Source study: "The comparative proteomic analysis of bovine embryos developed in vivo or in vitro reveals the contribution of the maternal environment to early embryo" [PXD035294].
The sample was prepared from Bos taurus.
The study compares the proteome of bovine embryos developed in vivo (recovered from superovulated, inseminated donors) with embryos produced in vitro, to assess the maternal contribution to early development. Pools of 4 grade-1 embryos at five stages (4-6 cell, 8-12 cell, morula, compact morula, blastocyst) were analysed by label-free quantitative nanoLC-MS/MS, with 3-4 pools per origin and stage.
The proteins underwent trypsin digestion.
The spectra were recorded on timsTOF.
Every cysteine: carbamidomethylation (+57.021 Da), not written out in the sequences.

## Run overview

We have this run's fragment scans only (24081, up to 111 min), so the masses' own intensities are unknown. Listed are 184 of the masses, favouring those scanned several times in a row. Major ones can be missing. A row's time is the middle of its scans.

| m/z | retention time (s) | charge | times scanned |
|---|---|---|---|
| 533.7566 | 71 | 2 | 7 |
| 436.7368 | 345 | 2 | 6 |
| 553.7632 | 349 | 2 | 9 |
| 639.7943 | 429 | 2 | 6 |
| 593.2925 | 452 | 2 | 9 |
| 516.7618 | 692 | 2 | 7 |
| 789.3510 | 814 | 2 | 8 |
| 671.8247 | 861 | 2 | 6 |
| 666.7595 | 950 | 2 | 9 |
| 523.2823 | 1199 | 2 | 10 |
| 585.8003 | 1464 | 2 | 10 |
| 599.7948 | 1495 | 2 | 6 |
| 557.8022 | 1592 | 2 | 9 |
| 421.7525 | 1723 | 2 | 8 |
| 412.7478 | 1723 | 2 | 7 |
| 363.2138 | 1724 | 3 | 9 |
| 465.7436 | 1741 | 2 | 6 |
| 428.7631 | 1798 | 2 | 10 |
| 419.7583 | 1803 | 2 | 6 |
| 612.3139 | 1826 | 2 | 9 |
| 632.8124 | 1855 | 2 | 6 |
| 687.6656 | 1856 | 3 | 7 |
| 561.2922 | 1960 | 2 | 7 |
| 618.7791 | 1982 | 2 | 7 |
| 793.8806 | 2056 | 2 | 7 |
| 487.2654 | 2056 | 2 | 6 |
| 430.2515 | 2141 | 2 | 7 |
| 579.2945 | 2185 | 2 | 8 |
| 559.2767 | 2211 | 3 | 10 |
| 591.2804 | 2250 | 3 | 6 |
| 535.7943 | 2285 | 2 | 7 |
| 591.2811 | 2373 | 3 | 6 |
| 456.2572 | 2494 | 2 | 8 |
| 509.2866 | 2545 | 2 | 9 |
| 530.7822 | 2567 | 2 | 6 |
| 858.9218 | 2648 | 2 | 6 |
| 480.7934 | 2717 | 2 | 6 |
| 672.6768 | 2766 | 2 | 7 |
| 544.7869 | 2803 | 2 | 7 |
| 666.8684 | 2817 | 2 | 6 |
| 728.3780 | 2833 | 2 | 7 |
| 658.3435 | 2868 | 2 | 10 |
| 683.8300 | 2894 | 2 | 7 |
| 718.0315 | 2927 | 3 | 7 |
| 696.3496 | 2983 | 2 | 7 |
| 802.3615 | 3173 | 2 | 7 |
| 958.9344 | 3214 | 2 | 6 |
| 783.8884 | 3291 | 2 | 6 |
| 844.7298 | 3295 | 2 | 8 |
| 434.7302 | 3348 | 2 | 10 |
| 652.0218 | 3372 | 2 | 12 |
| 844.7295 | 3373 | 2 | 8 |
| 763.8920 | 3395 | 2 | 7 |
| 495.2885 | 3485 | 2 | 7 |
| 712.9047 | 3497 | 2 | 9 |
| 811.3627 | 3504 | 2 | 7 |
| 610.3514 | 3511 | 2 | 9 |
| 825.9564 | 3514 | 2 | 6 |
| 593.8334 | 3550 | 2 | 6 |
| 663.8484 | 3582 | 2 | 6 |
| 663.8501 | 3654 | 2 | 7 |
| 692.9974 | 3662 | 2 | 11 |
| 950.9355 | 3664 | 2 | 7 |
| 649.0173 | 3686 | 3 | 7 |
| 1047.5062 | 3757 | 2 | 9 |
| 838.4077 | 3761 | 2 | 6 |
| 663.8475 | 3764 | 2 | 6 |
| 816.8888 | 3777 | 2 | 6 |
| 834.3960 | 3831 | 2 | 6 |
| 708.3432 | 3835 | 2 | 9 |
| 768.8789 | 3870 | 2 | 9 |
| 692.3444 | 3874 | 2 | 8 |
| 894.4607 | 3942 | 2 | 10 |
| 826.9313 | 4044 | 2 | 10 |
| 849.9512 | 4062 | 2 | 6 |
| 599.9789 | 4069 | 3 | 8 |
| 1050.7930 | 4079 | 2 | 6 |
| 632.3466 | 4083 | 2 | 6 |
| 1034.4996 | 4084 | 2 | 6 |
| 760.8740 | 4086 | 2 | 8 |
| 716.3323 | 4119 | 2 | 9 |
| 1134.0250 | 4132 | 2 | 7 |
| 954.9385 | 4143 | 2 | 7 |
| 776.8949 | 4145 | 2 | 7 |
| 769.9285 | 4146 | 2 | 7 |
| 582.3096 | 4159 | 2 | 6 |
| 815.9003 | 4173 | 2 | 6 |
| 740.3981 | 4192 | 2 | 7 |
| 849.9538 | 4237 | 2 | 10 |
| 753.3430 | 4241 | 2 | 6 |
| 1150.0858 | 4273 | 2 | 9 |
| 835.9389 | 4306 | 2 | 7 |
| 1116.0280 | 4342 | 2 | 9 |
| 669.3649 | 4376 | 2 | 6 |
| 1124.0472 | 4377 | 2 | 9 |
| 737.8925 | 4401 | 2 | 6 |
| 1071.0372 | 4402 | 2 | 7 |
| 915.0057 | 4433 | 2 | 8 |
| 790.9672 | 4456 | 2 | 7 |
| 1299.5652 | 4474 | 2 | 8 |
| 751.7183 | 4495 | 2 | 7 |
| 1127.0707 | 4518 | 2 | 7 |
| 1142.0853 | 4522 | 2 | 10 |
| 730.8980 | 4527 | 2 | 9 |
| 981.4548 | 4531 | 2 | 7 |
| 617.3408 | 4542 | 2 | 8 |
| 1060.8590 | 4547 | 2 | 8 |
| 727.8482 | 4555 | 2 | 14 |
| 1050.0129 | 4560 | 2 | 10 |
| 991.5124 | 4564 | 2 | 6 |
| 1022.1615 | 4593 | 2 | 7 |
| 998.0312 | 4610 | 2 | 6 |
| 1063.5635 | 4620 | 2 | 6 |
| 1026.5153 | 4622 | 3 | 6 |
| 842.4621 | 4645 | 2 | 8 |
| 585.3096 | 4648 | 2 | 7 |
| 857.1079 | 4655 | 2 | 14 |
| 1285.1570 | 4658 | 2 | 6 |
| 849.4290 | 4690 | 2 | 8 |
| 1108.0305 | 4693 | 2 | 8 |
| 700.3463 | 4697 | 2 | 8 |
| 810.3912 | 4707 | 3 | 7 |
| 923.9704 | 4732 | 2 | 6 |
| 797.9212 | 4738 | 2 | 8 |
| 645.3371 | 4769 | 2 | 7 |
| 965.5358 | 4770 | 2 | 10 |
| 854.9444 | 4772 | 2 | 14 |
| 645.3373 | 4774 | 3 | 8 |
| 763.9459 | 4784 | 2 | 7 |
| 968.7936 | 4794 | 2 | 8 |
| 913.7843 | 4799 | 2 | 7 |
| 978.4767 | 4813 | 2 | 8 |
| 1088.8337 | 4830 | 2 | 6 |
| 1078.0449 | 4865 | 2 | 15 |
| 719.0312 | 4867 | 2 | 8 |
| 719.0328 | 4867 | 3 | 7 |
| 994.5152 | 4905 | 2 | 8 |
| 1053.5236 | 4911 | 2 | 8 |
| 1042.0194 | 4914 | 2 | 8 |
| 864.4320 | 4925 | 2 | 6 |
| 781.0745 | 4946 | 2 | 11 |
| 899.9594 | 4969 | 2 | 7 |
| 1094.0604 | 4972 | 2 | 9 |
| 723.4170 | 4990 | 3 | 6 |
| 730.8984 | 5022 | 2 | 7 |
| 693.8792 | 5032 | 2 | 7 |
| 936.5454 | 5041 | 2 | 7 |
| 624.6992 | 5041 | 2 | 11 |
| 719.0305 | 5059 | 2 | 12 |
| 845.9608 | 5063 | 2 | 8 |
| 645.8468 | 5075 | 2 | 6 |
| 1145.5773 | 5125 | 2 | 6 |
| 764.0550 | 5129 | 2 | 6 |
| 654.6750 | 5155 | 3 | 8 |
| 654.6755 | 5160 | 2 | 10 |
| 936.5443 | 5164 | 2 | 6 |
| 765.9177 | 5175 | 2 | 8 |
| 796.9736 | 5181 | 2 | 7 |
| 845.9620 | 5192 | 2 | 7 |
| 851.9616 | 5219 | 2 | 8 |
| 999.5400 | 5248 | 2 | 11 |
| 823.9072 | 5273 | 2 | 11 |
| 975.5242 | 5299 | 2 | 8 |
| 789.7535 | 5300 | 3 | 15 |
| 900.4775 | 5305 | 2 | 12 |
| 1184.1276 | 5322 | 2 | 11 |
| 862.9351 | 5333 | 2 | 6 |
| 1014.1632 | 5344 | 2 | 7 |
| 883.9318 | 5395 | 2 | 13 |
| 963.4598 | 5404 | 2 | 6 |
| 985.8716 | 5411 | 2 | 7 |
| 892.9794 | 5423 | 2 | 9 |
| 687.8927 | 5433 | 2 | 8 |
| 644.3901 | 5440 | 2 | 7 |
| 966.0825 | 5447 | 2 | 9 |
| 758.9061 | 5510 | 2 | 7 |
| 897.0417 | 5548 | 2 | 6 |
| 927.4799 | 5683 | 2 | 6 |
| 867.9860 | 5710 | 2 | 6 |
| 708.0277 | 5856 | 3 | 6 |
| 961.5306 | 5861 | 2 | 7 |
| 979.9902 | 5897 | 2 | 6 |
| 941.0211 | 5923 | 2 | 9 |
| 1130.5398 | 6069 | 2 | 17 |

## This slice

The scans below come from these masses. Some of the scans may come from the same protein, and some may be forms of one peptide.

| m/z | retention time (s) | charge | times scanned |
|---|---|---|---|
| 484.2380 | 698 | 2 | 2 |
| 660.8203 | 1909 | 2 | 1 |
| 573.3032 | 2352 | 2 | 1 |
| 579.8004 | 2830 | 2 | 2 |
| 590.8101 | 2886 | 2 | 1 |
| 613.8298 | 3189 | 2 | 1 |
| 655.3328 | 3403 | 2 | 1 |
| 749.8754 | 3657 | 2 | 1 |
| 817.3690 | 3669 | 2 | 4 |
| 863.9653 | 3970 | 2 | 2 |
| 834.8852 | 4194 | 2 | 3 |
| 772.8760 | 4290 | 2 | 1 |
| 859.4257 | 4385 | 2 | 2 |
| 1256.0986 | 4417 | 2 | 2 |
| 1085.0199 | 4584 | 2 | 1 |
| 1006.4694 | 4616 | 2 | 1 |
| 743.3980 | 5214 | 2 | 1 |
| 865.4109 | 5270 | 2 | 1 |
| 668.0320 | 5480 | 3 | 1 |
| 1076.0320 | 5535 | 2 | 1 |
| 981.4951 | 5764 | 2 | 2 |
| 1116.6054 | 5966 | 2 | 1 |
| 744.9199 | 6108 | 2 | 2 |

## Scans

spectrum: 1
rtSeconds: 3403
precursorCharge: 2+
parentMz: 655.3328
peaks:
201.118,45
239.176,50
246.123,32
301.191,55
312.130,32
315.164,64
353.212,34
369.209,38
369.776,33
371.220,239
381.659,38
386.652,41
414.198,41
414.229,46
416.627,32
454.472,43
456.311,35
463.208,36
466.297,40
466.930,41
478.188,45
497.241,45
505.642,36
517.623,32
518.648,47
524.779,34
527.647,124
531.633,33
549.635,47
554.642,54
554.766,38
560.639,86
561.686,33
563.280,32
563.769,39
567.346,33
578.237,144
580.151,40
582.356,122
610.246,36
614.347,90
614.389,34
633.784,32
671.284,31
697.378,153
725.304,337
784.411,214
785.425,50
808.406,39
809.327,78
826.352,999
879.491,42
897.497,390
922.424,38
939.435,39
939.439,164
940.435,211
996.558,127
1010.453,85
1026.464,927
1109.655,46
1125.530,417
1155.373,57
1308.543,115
Peptide: ALVSITFDNSDK
Confidence in the match: high, 99%
Protein: Structural maintenance of chromosomes protein (SMC2, F1MY41)
Identified fragments:
353.21: b4-H2O
371.22: b4
463.21: y4
466.30: b5-H2O
478.19: int TFDN
567.35: b6-H2O
578.24: y5
725.30: y6
809.33: y7-NH3
826.35: y7
939.44: y8
1026.46: y9
1125.53: y10

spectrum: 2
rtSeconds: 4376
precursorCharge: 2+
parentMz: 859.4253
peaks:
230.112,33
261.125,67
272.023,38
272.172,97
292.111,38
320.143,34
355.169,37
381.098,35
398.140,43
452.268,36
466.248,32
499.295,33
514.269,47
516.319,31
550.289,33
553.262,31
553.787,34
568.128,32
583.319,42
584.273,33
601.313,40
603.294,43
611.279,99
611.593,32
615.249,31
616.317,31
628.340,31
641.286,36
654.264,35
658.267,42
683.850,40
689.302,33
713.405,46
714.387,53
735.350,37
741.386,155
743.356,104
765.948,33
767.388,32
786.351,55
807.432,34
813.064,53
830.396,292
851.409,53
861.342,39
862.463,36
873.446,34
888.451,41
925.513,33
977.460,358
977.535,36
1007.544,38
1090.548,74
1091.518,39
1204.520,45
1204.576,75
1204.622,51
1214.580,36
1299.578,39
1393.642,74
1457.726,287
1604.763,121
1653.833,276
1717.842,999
Peptide: LM(+15.99)GPVNLFSDENIPR
Confidence in the match: high, 99%
Protein: MYB binding protein 1a (MYBBP1A, E1BKX3)
Identified fragments:
261.13: b2
272.17: y2
499.30: y4
514.27: b5
611.28: b6-NH3
628.34: y5
741.39: b7
743.36: y6
830.40: y7
888.45: b8
977.46: y8
1090.55: y9
1204.58: y10
1457.73: y13
1604.76: y14
1717.84: precursor

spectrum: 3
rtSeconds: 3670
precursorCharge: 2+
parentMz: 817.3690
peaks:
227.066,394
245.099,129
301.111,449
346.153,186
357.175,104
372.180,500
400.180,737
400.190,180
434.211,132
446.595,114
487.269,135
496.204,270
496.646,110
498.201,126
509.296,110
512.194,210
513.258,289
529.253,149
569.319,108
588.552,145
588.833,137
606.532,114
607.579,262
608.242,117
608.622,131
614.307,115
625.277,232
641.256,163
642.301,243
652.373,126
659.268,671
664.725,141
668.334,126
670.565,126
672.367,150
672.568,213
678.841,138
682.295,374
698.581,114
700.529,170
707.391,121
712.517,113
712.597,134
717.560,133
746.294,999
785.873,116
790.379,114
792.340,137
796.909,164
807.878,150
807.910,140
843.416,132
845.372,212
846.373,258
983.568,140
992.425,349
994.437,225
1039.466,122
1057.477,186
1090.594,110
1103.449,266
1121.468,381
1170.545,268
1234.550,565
Peptide: NEGVIEFVSYSDM(+15.99)K
Confidence in the match: high, 99%
Protein: a variant or close relative of Serine/arginine-rich splicing factor 6 (SRSF6, Q3B7L6)
Identified fragments:
227.07: b2-NH3
301.11: b3
400.18: b4
496.20: y4
513.26: b5
614.31: a6
625.28: b6-NH3
641.26: y5-H2O
642.30: b6
659.27: y5
682.30: y6-CH4SO
746.29: y6
845.37: y7
992.43: y8
1057.48: y9-CH4SO
1103.45: y9-H2O
1121.47: y9
1234.55: y10

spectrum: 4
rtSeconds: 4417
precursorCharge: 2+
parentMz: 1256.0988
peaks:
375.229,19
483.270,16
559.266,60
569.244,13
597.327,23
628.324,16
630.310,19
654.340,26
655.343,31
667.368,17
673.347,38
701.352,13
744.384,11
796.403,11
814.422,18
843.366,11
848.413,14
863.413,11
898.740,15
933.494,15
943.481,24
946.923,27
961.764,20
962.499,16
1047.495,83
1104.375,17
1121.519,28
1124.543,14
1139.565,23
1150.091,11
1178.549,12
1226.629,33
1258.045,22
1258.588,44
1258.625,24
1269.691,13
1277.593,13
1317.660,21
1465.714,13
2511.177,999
Peptide: LASGETIAAFCLTEPSSGSDAASIR
Confidence in the match: fairly high, 90%
Protein: Very long-chain specific acyl-CoA dehydrogenase, mitochondrial (ACADVL, P48818)
Identified fragments:
375.23: y3
559.27: b6
654.34: b7-H2O
701.35: y7-H2O
814.42: b9
863.41: y9
943.48: b10-H2O
1047.50: y11
1121.52: b11
1277.59: y13
2511.18: precursor

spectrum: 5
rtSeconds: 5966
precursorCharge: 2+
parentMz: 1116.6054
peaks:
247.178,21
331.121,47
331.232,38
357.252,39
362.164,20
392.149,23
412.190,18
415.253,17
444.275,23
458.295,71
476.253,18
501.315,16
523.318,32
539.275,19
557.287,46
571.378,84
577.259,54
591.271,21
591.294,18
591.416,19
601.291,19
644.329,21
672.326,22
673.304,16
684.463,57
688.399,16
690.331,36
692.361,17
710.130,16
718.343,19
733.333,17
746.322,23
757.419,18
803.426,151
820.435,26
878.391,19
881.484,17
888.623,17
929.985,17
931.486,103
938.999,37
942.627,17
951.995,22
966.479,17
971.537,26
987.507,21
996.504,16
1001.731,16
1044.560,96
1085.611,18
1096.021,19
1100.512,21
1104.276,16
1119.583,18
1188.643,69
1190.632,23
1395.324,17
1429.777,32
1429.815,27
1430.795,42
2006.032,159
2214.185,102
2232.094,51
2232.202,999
Peptide: LLSQDFVQIM(+15.99)EDIILTLPK
Confidence in the match: high, 99%
Protein: Probable ATP-dependent RNA helicase DDX6 (DDX6, E1BDM8)
Identified fragments:
331.12: int SQD
357.25: y3
458.30: y4
539.28: b5-H2O
557.29: b5
571.38: y5
684.46: y6
803.43: b7
931.49: b8
1044.56: b9
1188.64: y10
1429.82: y12
2006.03: y17
2232.20: precursor

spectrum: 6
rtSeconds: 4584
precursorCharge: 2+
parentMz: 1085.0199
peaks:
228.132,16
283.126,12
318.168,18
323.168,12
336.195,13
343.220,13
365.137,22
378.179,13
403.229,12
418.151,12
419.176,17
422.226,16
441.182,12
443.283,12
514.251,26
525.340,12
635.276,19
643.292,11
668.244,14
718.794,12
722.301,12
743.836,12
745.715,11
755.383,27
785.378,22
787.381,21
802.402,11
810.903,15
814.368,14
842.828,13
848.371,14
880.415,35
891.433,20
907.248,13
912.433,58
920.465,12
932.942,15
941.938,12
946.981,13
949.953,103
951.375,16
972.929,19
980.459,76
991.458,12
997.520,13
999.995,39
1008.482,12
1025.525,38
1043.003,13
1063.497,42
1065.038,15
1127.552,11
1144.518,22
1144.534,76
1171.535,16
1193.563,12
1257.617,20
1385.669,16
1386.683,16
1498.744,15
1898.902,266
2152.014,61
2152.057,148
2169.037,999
Peptide: GNVPSSELQIYTWM(+15.99)DATLK
Confidence in the match: fairly high, 90%
Protein: Histone deacetylase complex subunit SAP18 (SAP18, Q3T022)
Identified fragments:
880.42: y7
912.43: b9
949.95: y16^2
997.52: a10
1008.48: b10-NH3
1025.53: b10
1144.53: y9
1257.62: y10
1385.67: y11
1386.68: y11 M+1
1498.74: y12
1898.90: y16
2169.04: precursor

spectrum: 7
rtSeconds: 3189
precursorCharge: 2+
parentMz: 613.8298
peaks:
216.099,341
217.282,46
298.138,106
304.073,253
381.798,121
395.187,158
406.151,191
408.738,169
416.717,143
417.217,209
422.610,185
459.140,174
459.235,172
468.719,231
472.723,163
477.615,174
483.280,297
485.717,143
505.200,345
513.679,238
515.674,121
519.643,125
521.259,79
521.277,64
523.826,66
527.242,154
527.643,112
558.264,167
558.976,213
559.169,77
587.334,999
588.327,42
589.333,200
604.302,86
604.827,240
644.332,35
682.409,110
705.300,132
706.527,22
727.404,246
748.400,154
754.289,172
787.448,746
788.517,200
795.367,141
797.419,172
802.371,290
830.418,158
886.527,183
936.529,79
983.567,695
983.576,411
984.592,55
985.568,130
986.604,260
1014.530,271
Peptide: NEPVSLPELTK
Confidence in the match: high, 99%
Protein: Gem-associated protein 5 (GEMIN5, E1BJG3)
Identified fragments:
216.10: a2
483.28: y9-H2O^2
527.24: b5
587.33: y5
604.83: precursor-H2O^2
682.41: y6-H2O
787.45: y7
886.53: y8
983.58: y9

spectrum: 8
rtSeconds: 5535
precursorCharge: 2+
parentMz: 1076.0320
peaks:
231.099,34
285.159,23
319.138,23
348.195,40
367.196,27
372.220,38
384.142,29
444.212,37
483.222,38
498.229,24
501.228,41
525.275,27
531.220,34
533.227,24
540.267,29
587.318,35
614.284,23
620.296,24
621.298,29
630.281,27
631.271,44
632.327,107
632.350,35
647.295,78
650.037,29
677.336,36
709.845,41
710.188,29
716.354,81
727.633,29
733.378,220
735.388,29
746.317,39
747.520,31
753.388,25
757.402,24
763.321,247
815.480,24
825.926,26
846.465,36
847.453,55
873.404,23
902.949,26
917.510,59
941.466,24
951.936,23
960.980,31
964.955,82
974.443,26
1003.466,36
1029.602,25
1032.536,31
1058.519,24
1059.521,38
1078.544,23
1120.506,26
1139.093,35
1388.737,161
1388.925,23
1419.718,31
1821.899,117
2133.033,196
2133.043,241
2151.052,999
Peptide: TEVNGFDPLFNAITGLNGSGK
Confidence in the match: fairly high, 90%
Protein: Structural maintenance of chromosomes protein (SMC2, F1MY41)
Identified fragments:
231.10: b2
319.14: int NGF
444.21: b4
483.22: b5-H2O
501.23: b5
630.28: b6-H2O
631.27: b6-NH3
632.33: y7
716.35: y8-NH3
733.38: y8
763.32: b7
825.93: y16^2
846.47: y9
902.95: y18-NH3^2
917.51: y10
960.98: y19^2
1120.51: b10
1388.74: y14
1821.90: y18
2151.05: precursor

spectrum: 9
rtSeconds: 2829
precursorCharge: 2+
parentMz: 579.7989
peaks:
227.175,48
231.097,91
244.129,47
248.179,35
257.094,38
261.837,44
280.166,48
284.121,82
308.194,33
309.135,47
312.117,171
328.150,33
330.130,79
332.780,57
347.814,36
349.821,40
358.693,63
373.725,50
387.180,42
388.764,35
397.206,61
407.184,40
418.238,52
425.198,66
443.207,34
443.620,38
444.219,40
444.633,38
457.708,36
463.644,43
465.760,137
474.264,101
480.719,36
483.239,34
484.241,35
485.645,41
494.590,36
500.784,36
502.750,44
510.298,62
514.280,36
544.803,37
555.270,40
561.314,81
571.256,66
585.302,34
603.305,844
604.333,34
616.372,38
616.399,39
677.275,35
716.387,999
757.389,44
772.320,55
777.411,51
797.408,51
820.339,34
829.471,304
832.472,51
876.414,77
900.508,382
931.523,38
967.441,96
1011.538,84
Peptide: EEALIEEVAR
Confidence in the match: high, 99%
Protein: MYB binding protein 1a (MYBBP1A, E1BKX3)
Identified fragments:
227.18: int LI
231.10: a2
312.12: b3-H2O
330.13: b3
358.69: y6^2
425.20: b4-H2O
443.21: b4
474.26: y4
585.30: y5-H2O
603.31: y5
716.39: y6
829.47: y7
900.51: y8
1011.54: y9-H2O

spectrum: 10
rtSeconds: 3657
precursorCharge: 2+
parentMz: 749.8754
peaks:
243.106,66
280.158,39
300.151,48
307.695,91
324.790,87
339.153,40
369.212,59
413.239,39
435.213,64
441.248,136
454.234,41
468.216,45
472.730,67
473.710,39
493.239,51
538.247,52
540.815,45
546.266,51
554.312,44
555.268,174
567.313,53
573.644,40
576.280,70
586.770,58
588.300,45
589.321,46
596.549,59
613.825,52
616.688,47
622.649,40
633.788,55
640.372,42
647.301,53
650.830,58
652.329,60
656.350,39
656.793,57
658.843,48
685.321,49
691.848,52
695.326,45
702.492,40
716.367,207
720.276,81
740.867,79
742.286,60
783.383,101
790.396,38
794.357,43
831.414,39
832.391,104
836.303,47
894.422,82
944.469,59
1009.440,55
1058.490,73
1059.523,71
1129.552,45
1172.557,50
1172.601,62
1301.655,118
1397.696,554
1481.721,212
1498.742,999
Peptide: TPQLDTEAAAGPTAR
Confidence in the match: medium, 65%
Protein: GATA binding protein 6 (GATA6, F1N1M2), if the peptide is right
Identified fragments:
538.25: b5-NH3
554.31: y6-H2O
555.27: b5
650.83: y13^2
740.87: precursor-H2O^2
944.47: y10
1059.52: y11
1172.60: y12
1397.70: y14
1498.74: precursor

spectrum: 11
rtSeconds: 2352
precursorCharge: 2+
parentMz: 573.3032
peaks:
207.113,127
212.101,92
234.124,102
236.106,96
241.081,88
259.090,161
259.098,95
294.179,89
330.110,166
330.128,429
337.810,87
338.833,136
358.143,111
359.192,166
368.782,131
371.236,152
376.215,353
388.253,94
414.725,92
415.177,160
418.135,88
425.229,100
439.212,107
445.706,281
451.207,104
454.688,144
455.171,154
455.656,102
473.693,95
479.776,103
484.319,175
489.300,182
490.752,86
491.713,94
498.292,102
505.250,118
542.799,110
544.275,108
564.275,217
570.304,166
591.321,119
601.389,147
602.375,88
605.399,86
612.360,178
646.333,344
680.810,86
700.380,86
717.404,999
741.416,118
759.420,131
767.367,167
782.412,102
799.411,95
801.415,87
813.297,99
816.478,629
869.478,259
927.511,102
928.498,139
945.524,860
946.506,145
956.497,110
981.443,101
Peptide: AEEVDLLQTK
Confidence in the match: high, 99%
Protein: Structural maintenance of chromosomes protein (SMC2, F1MY41)
Identified fragments:
330.13: b3
359.19: y3-NH3
376.22: y3
489.30: y4
602.38: y5
700.38: y6-NH3
717.40: y6
816.48: y7
927.51: y8-H2O
928.50: y8-NH3
945.52: y8

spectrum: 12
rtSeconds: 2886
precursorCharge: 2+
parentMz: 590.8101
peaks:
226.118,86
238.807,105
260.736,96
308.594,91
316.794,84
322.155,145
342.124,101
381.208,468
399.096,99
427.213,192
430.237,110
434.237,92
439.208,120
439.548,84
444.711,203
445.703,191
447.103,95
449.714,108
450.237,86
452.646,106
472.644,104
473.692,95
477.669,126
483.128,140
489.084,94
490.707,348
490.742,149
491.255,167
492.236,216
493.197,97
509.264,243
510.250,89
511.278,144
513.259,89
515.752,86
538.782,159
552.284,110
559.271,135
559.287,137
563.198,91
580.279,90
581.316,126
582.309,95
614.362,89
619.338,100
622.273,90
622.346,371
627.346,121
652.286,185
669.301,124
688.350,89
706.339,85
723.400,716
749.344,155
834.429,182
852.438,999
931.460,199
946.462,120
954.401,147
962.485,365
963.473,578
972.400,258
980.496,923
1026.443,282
Peptide: SLQETIQSFK
Confidence in the match: high, 99%
Protein: Transmembrane protein 214 (TMEM214, A4FV45)
Identified fragments:
381.21: y3
490.74: y8^2
491.26: y4-H2O
492.24: y4-NH3
509.26: y4
538.78: y9-NH3^2
559.27: b5
582.31: precursor-NH3^2
622.35: y5
723.40: y6
834.43: y7-H2O
852.44: y7
962.49: y8-H2O
963.47: y8-NH3
980.50: y8

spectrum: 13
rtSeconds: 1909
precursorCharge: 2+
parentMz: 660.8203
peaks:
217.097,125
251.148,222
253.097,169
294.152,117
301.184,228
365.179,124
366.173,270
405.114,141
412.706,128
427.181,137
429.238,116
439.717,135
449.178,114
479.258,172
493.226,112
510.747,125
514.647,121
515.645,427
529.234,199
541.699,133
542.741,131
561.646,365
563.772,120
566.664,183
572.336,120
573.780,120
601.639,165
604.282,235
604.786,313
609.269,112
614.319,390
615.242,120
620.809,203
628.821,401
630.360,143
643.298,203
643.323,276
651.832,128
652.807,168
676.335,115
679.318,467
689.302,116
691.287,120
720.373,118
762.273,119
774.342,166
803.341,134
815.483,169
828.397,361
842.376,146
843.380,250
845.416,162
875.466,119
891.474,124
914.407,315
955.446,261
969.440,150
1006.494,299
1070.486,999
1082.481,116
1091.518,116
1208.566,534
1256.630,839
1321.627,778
Peptide: LHDLYWQAM(+15.99)K
Confidence in the match: high, 99%
Protein: MYB binding protein 1a (MYBBP1A, E1BKX3)
Identified fragments:
251.15: b2
301.18: y3-CH4SO
365.18: y3
366.17: b3
479.26: b4
529.23: int HDLY
604.28: y9^2
604.79: y9^2 M+1
628.82: precursor-CH4SO^2
679.32: y5
828.40: b6
842.38: y6
1006.49: y8-CH4SO
1070.49: y8

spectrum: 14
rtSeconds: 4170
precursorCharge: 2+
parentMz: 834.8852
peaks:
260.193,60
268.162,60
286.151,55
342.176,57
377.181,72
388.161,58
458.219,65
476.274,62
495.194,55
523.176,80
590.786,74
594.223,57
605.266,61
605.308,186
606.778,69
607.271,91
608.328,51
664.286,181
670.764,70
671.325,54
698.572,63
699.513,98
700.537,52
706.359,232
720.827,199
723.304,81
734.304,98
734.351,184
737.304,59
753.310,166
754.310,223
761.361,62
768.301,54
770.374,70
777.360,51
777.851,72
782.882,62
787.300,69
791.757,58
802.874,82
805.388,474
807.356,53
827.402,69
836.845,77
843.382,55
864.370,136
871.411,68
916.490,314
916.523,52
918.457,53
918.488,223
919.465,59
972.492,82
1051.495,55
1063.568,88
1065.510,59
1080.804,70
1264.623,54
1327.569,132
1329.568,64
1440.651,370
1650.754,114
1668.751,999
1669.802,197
Peptide: DLLDM(+15.99)M(+15.99)IAEEESLK
Confidence in the match: high, 99%
Protein: Protein regulator of cytokinesis 1 (PRC1, A0AAA9TTC5)
Identified fragments:
260.19: y2
476.27: y4
605.31: y5
606.78: y10^2
664.29: y11^2
720.83: y12^2
734.35: y6
777.36: y13^2
805.39: y7
864.37: b7
871.41: b8-CH4SO
918.49: y8
1065.51: y9
1327.57: y11
1440.65: y12
1668.75: precursor

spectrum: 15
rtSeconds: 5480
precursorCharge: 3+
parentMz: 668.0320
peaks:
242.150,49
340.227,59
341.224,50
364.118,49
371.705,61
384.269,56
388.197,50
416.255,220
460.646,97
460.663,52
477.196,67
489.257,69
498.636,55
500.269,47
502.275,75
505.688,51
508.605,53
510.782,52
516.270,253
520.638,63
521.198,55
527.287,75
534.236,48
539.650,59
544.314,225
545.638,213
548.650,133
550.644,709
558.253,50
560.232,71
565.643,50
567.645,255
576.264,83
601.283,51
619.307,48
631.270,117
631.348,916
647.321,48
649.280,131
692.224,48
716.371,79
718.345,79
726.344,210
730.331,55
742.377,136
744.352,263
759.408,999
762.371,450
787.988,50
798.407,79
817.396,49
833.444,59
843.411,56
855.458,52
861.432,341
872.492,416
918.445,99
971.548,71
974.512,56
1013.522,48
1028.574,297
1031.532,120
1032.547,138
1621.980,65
Peptide: LTM(+15.99)DLTAVLGVLQSQQLR
Confidence in the match: high, 99%
Protein: MYB binding protein 1a (MYBBP1A, E1BKX3)
Identified fragments:
416.26: y3
477.20: b4
527.29: y4-NH3
544.31: y4
631.35: y5
742.38: y6-NH3
744.35: b7-H2O
759.41: y6
762.37: b7
843.41: b8-H2O
855.46: y7-NH3
861.43: b8
872.49: y7
971.55: y8
974.51: b9
1013.52: b10-H2O
1028.57: y9
1031.53: b10

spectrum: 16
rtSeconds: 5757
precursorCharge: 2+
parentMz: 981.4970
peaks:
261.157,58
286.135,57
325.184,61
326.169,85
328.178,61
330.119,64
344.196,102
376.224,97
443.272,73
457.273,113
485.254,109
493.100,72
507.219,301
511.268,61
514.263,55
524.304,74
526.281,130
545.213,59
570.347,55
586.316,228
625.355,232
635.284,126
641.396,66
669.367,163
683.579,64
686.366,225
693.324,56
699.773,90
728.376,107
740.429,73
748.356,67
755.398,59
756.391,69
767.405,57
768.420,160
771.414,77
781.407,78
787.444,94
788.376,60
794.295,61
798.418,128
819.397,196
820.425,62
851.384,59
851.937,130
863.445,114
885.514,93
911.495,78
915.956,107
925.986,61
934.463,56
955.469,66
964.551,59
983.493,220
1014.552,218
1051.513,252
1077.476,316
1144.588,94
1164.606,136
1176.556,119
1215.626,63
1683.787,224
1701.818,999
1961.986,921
Peptide: IFPVETVVEEAIQCAEK
Confidence in the match: high, 99%
Protein: Enoyl-CoA hydratase, mitochondrial (ECHS1, Q58DM8)
Identified fragments:
261.16: b2
326.17: int PVE
344.20: int FPV
457.27: b4
507.22: y4
526.28: int PVETV
586.32: b5
635.28: y5
669.37: b6-H2O
748.36: y6
768.42: b7-H2O
819.40: y7
885.51: b8
915.96: y16-H2O^2
1014.55: b9
1077.48: y9
1176.56: y10
1683.79: y15-H2O
1701.82: y15

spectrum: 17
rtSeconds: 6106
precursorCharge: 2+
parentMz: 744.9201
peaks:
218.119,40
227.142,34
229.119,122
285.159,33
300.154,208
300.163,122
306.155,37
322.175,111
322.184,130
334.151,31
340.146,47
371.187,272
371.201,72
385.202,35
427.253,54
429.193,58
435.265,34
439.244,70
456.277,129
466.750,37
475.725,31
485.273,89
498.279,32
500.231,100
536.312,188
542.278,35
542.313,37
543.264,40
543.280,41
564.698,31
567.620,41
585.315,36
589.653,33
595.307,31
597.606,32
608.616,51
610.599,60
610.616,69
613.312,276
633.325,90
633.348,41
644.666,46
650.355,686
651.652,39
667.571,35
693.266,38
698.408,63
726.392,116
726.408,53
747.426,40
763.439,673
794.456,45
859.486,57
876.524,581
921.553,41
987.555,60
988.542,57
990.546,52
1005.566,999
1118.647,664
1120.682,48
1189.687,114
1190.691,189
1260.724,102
Peptide: DLAALELLNTLFR
Confidence in the match: high, 99%
Protein: MYB binding protein 1a (MYBBP1A, E1BKX3)
Identified fragments:
229.12: b2
300.15: b3
322.18: y2
371.19: b4
385.20: int AALE
427.25: int ALEL
435.27: y3
536.31: y4
585.32: a6
595.31: b6-H2O
613.31: b6
633.33: y5-NH3
650.36: y5
726.41: b7
763.44: y6
859.49: y7-NH3
876.52: y7
987.56: y8-H2O
988.54: y8-NH3
1005.57: y8
1118.65: y9
1189.69: y10
1260.72: y11

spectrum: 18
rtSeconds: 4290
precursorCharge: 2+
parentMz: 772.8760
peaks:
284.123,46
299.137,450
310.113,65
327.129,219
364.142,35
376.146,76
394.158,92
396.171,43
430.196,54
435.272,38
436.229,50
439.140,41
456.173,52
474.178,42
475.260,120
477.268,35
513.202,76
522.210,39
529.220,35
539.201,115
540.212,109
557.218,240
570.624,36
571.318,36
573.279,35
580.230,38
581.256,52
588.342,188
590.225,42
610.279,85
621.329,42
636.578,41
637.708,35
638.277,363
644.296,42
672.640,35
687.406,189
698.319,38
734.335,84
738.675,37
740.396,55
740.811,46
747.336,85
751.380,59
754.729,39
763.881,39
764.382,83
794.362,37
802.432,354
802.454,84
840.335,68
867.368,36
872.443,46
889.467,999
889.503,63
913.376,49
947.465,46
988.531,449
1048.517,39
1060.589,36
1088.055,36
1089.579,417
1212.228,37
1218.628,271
Peptide: YYETVSDVLNSVR
Confidence in the match: high, 99%
Protein: Conserved oligomeric Golgi complex subunit 2 (COG2, F1MQ89)
Identified fragments:
299.14: a2
327.13: b2
376.15: int YET-H2O
394.16: int YET
436.23: y8-H2O^2
456.17: b3
475.26: y4
529.22: a4
539.20: b4-H2O
557.22: b4
571.32: y5-NH3
588.34: y5
638.28: b5-H2O
687.41: y6
763.88: precursor-H2O^2
802.43: y7
840.34: b7-H2O
872.44: y8-NH3
889.47: y8
988.53: y9
1089.58: y10
1218.63: y11

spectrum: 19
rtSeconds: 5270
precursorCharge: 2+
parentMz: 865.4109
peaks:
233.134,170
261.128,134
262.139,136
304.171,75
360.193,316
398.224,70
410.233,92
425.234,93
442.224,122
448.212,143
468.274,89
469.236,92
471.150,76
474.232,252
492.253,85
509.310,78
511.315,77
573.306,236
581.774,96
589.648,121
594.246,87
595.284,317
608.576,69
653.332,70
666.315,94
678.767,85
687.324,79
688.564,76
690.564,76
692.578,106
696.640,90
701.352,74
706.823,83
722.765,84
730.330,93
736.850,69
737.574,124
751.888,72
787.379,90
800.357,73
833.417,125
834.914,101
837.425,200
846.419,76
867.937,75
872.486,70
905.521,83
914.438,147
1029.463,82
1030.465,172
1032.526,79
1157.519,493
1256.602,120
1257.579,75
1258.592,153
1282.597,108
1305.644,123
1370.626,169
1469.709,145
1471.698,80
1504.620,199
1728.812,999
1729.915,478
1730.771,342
Peptide: M(+15.99)IVNVQDFTAFWDK
Confidence in the match: high, 99%
Protein: Multidrug resistance-associated protein 4 (LOC515333, G3MW12)
Identified fragments:
233.13: a2
261.13: b2
262.14: y2
360.19: b3
448.21: y3
474.23: b4
573.31: b5
595.28: y4
666.32: y5
701.35: b6
833.42: precursor-CH4SO^2
914.44: y7
1029.46: y8
1157.52: y9
1256.60: y10
1282.60: b11
1370.63: y11
1469.71: y12

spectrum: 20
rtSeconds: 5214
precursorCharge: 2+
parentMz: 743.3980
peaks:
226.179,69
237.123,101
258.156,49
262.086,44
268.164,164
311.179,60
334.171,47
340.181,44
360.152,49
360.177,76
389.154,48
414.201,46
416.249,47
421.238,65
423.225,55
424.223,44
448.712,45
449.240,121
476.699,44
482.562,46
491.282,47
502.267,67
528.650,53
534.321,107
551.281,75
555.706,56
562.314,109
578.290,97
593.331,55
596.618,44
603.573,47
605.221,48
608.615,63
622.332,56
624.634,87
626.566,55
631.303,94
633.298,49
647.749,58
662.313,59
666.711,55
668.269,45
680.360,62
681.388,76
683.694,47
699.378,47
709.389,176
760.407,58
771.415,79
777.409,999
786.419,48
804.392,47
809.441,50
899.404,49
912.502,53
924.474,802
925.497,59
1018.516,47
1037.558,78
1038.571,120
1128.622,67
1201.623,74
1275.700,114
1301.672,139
Peptide: AITYLFPSGLFEK
Confidence in the match: high, 99%
Protein: Small ribosomal subunit protein uS9m (MRPS9, Q58DQ5)
Identified fragments:
268.16: b3-H2O
423.23: y3
424.22: int YLF
449.24: b4
491.28: int ITYL
502.27: int PSGLF
562.31: b5
593.33: y5
631.30: int PSGLFE
680.36: y6
699.38: y12-NH3^2
709.39: b6
777.41: y7
924.47: y8
1037.56: y9
1301.67: y11

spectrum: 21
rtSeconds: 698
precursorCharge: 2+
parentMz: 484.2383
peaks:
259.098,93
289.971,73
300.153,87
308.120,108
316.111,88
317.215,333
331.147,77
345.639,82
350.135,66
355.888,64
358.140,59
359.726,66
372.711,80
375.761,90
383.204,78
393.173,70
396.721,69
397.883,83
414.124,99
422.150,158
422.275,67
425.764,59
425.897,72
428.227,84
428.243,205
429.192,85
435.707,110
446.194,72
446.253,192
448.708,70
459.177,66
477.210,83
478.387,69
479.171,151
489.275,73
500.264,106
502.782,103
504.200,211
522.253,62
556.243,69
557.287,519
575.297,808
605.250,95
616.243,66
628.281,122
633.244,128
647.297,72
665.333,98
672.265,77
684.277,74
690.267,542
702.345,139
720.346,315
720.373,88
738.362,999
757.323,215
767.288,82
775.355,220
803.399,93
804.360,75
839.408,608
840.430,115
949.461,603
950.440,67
Peptide: QTYEEGLK
Confidence in the match: high, 99%
Protein: Stress-induced-phosphoprotein 1 (STIP1, Q3ZBZ8)
Identified fragments:
300.15: int EGL
316.11: int EEG
317.22: y3
393.17: b3
422.15: int YEE
428.24: y4-H2O
429.19: int EEGL
446.25: y4
479.17: int YEEG
504.20: b4-H2O
557.29: y5-H2O
575.30: y5
633.24: b5-H2O
690.27: b6-H2O
720.35: y6-H2O
738.36: y6
839.41: y7

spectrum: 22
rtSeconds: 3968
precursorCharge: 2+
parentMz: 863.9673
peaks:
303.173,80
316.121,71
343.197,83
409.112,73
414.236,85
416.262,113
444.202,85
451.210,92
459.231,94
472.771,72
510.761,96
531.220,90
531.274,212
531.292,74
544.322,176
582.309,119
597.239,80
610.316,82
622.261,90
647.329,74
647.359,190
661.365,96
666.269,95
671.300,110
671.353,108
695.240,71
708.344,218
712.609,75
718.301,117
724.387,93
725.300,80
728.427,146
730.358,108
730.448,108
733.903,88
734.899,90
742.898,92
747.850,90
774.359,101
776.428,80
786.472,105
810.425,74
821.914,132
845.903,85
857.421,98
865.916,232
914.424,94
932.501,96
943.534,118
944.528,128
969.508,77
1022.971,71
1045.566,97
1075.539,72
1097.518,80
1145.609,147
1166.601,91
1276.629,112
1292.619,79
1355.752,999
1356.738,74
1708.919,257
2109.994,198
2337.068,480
Peptide: EIEPITTSQALQIAGR
Confidence in the match: fairly high, 90%
Protein: ATP-dependent RNA helicase SUPV3L1, mitochondrial (SUPV3L1, A0AAF6DLT1)
Identified fragments:
303.17: y3
416.26: y4
451.21: b4-H2O
544.32: y5
582.31: b5
728.43: y7
733.90: y14-H2O^2
742.90: y14^2
943.53: y9
1145.61: y11
1166.60: b11-NH3
1355.75: y13

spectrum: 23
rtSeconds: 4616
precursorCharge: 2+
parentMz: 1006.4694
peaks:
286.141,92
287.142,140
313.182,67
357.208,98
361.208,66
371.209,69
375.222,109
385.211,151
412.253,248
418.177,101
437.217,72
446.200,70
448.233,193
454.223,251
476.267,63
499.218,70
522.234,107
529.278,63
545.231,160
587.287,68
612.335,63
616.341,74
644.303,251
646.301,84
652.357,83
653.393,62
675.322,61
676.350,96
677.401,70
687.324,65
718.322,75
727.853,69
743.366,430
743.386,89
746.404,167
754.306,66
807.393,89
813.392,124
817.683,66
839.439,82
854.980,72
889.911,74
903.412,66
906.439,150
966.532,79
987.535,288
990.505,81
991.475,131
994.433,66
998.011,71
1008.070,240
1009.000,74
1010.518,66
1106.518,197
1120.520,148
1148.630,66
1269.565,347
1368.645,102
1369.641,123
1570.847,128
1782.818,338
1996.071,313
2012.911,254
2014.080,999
Peptide: ADVVCVVYDVSEEATVEK
Confidence in the match: high, 99%
Protein: Mitochondrial Rho GTPase 2 (RHOT2, Q5E9M9)
Identified fragments:
286.14: b3
357.21: y3-H2O
375.22: y3
385.21: b4
476.27: y4
522.23: int CVVY
545.23: b5
644.30: b6
676.35: y6
743.37: b7
906.44: b8
991.48: y9
1106.52: y10
1120.52: b10
1269.57: y11
1368.65: y12
1369.64: y12 M+1

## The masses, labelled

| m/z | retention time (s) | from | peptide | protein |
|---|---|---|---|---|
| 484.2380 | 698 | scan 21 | QTYEEGLK | STIP1 |
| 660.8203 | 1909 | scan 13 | LHDLYWQAM(+15.99)K | MYBBP1A |
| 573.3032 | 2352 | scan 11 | AEEVDLLQTK | SMC2 |
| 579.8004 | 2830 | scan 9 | EEALIEEVAR | MYBBP1A |
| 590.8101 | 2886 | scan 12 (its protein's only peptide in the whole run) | SLQETIQSFK | TMEM214 (rests on one peptide) |
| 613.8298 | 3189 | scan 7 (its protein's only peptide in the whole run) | NEPVSLPELTK | GEMIN5 (rests on one peptide) |
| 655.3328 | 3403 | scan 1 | ALVSITFDNSDK | SMC2 |
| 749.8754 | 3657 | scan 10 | TPQLDTEAAAGPTAR (uncertain) | GATA6, if the peptide is right |
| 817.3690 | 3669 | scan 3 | NEGVIEFVSYSDM(+15.99)K | a variant or close relative of SRSF6 |
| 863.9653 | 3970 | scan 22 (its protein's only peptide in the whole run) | EIEPITTSQALQIAGR | SUPV3L1 (rests on one peptide) |
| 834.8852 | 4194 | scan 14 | DLLDM(+15.99)M(+15.99)IAEEESLK | PRC1 |
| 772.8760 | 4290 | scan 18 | YYETVSDVLNSVR | COG2 |
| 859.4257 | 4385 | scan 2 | LM(+15.99)GPVNLFSDENIPR | MYBBP1A |
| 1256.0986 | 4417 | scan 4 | LASGETIAAFCLTEPSSGSDAASIR | ACADVL |
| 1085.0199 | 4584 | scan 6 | GNVPSSELQIYTWM(+15.99)DATLK | SAP18 |
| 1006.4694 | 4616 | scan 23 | ADVVCVVYDVSEEATVEK | RHOT2 |
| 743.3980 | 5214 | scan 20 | AITYLFPSGLFEK | MRPS9 |
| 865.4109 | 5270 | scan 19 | M(+15.99)IVNVQDFTAFWDK | Multidrug resistance-associated protein 4 (G3MW12) |
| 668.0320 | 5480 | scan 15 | LTM(+15.99)DLTAVLGVLQSQQLR | MYBBP1A |
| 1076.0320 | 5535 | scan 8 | TEVNGFDPLFNAITGLNGSGK | SMC2 |
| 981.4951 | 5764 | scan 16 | IFPVETVVEEAIQCAEK | ECHS1 |
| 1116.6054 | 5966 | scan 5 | LLSQDFVQIM(+15.99)EDIILTLPK | DDX6 |
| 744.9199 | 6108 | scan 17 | DLAALELLNTLFR | MYBBP1A |

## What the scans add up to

- Scans 1, 8 and 11: 3 peptides of Structural maintenance of chromosomes protein (SMC2, F1MY41). These scans cover residues 18-38, 77-88 and 723-732 of its 1191 residues.
- Scans 2, 9, 13, 15 and 17: 5 peptides of MYB binding protein 1a (MYBBP1A, E1BKX3). These scans cover residues 236-250, 472-481, 1095-1107, 1114-1131 and 1148-1157 of its 1353 residues.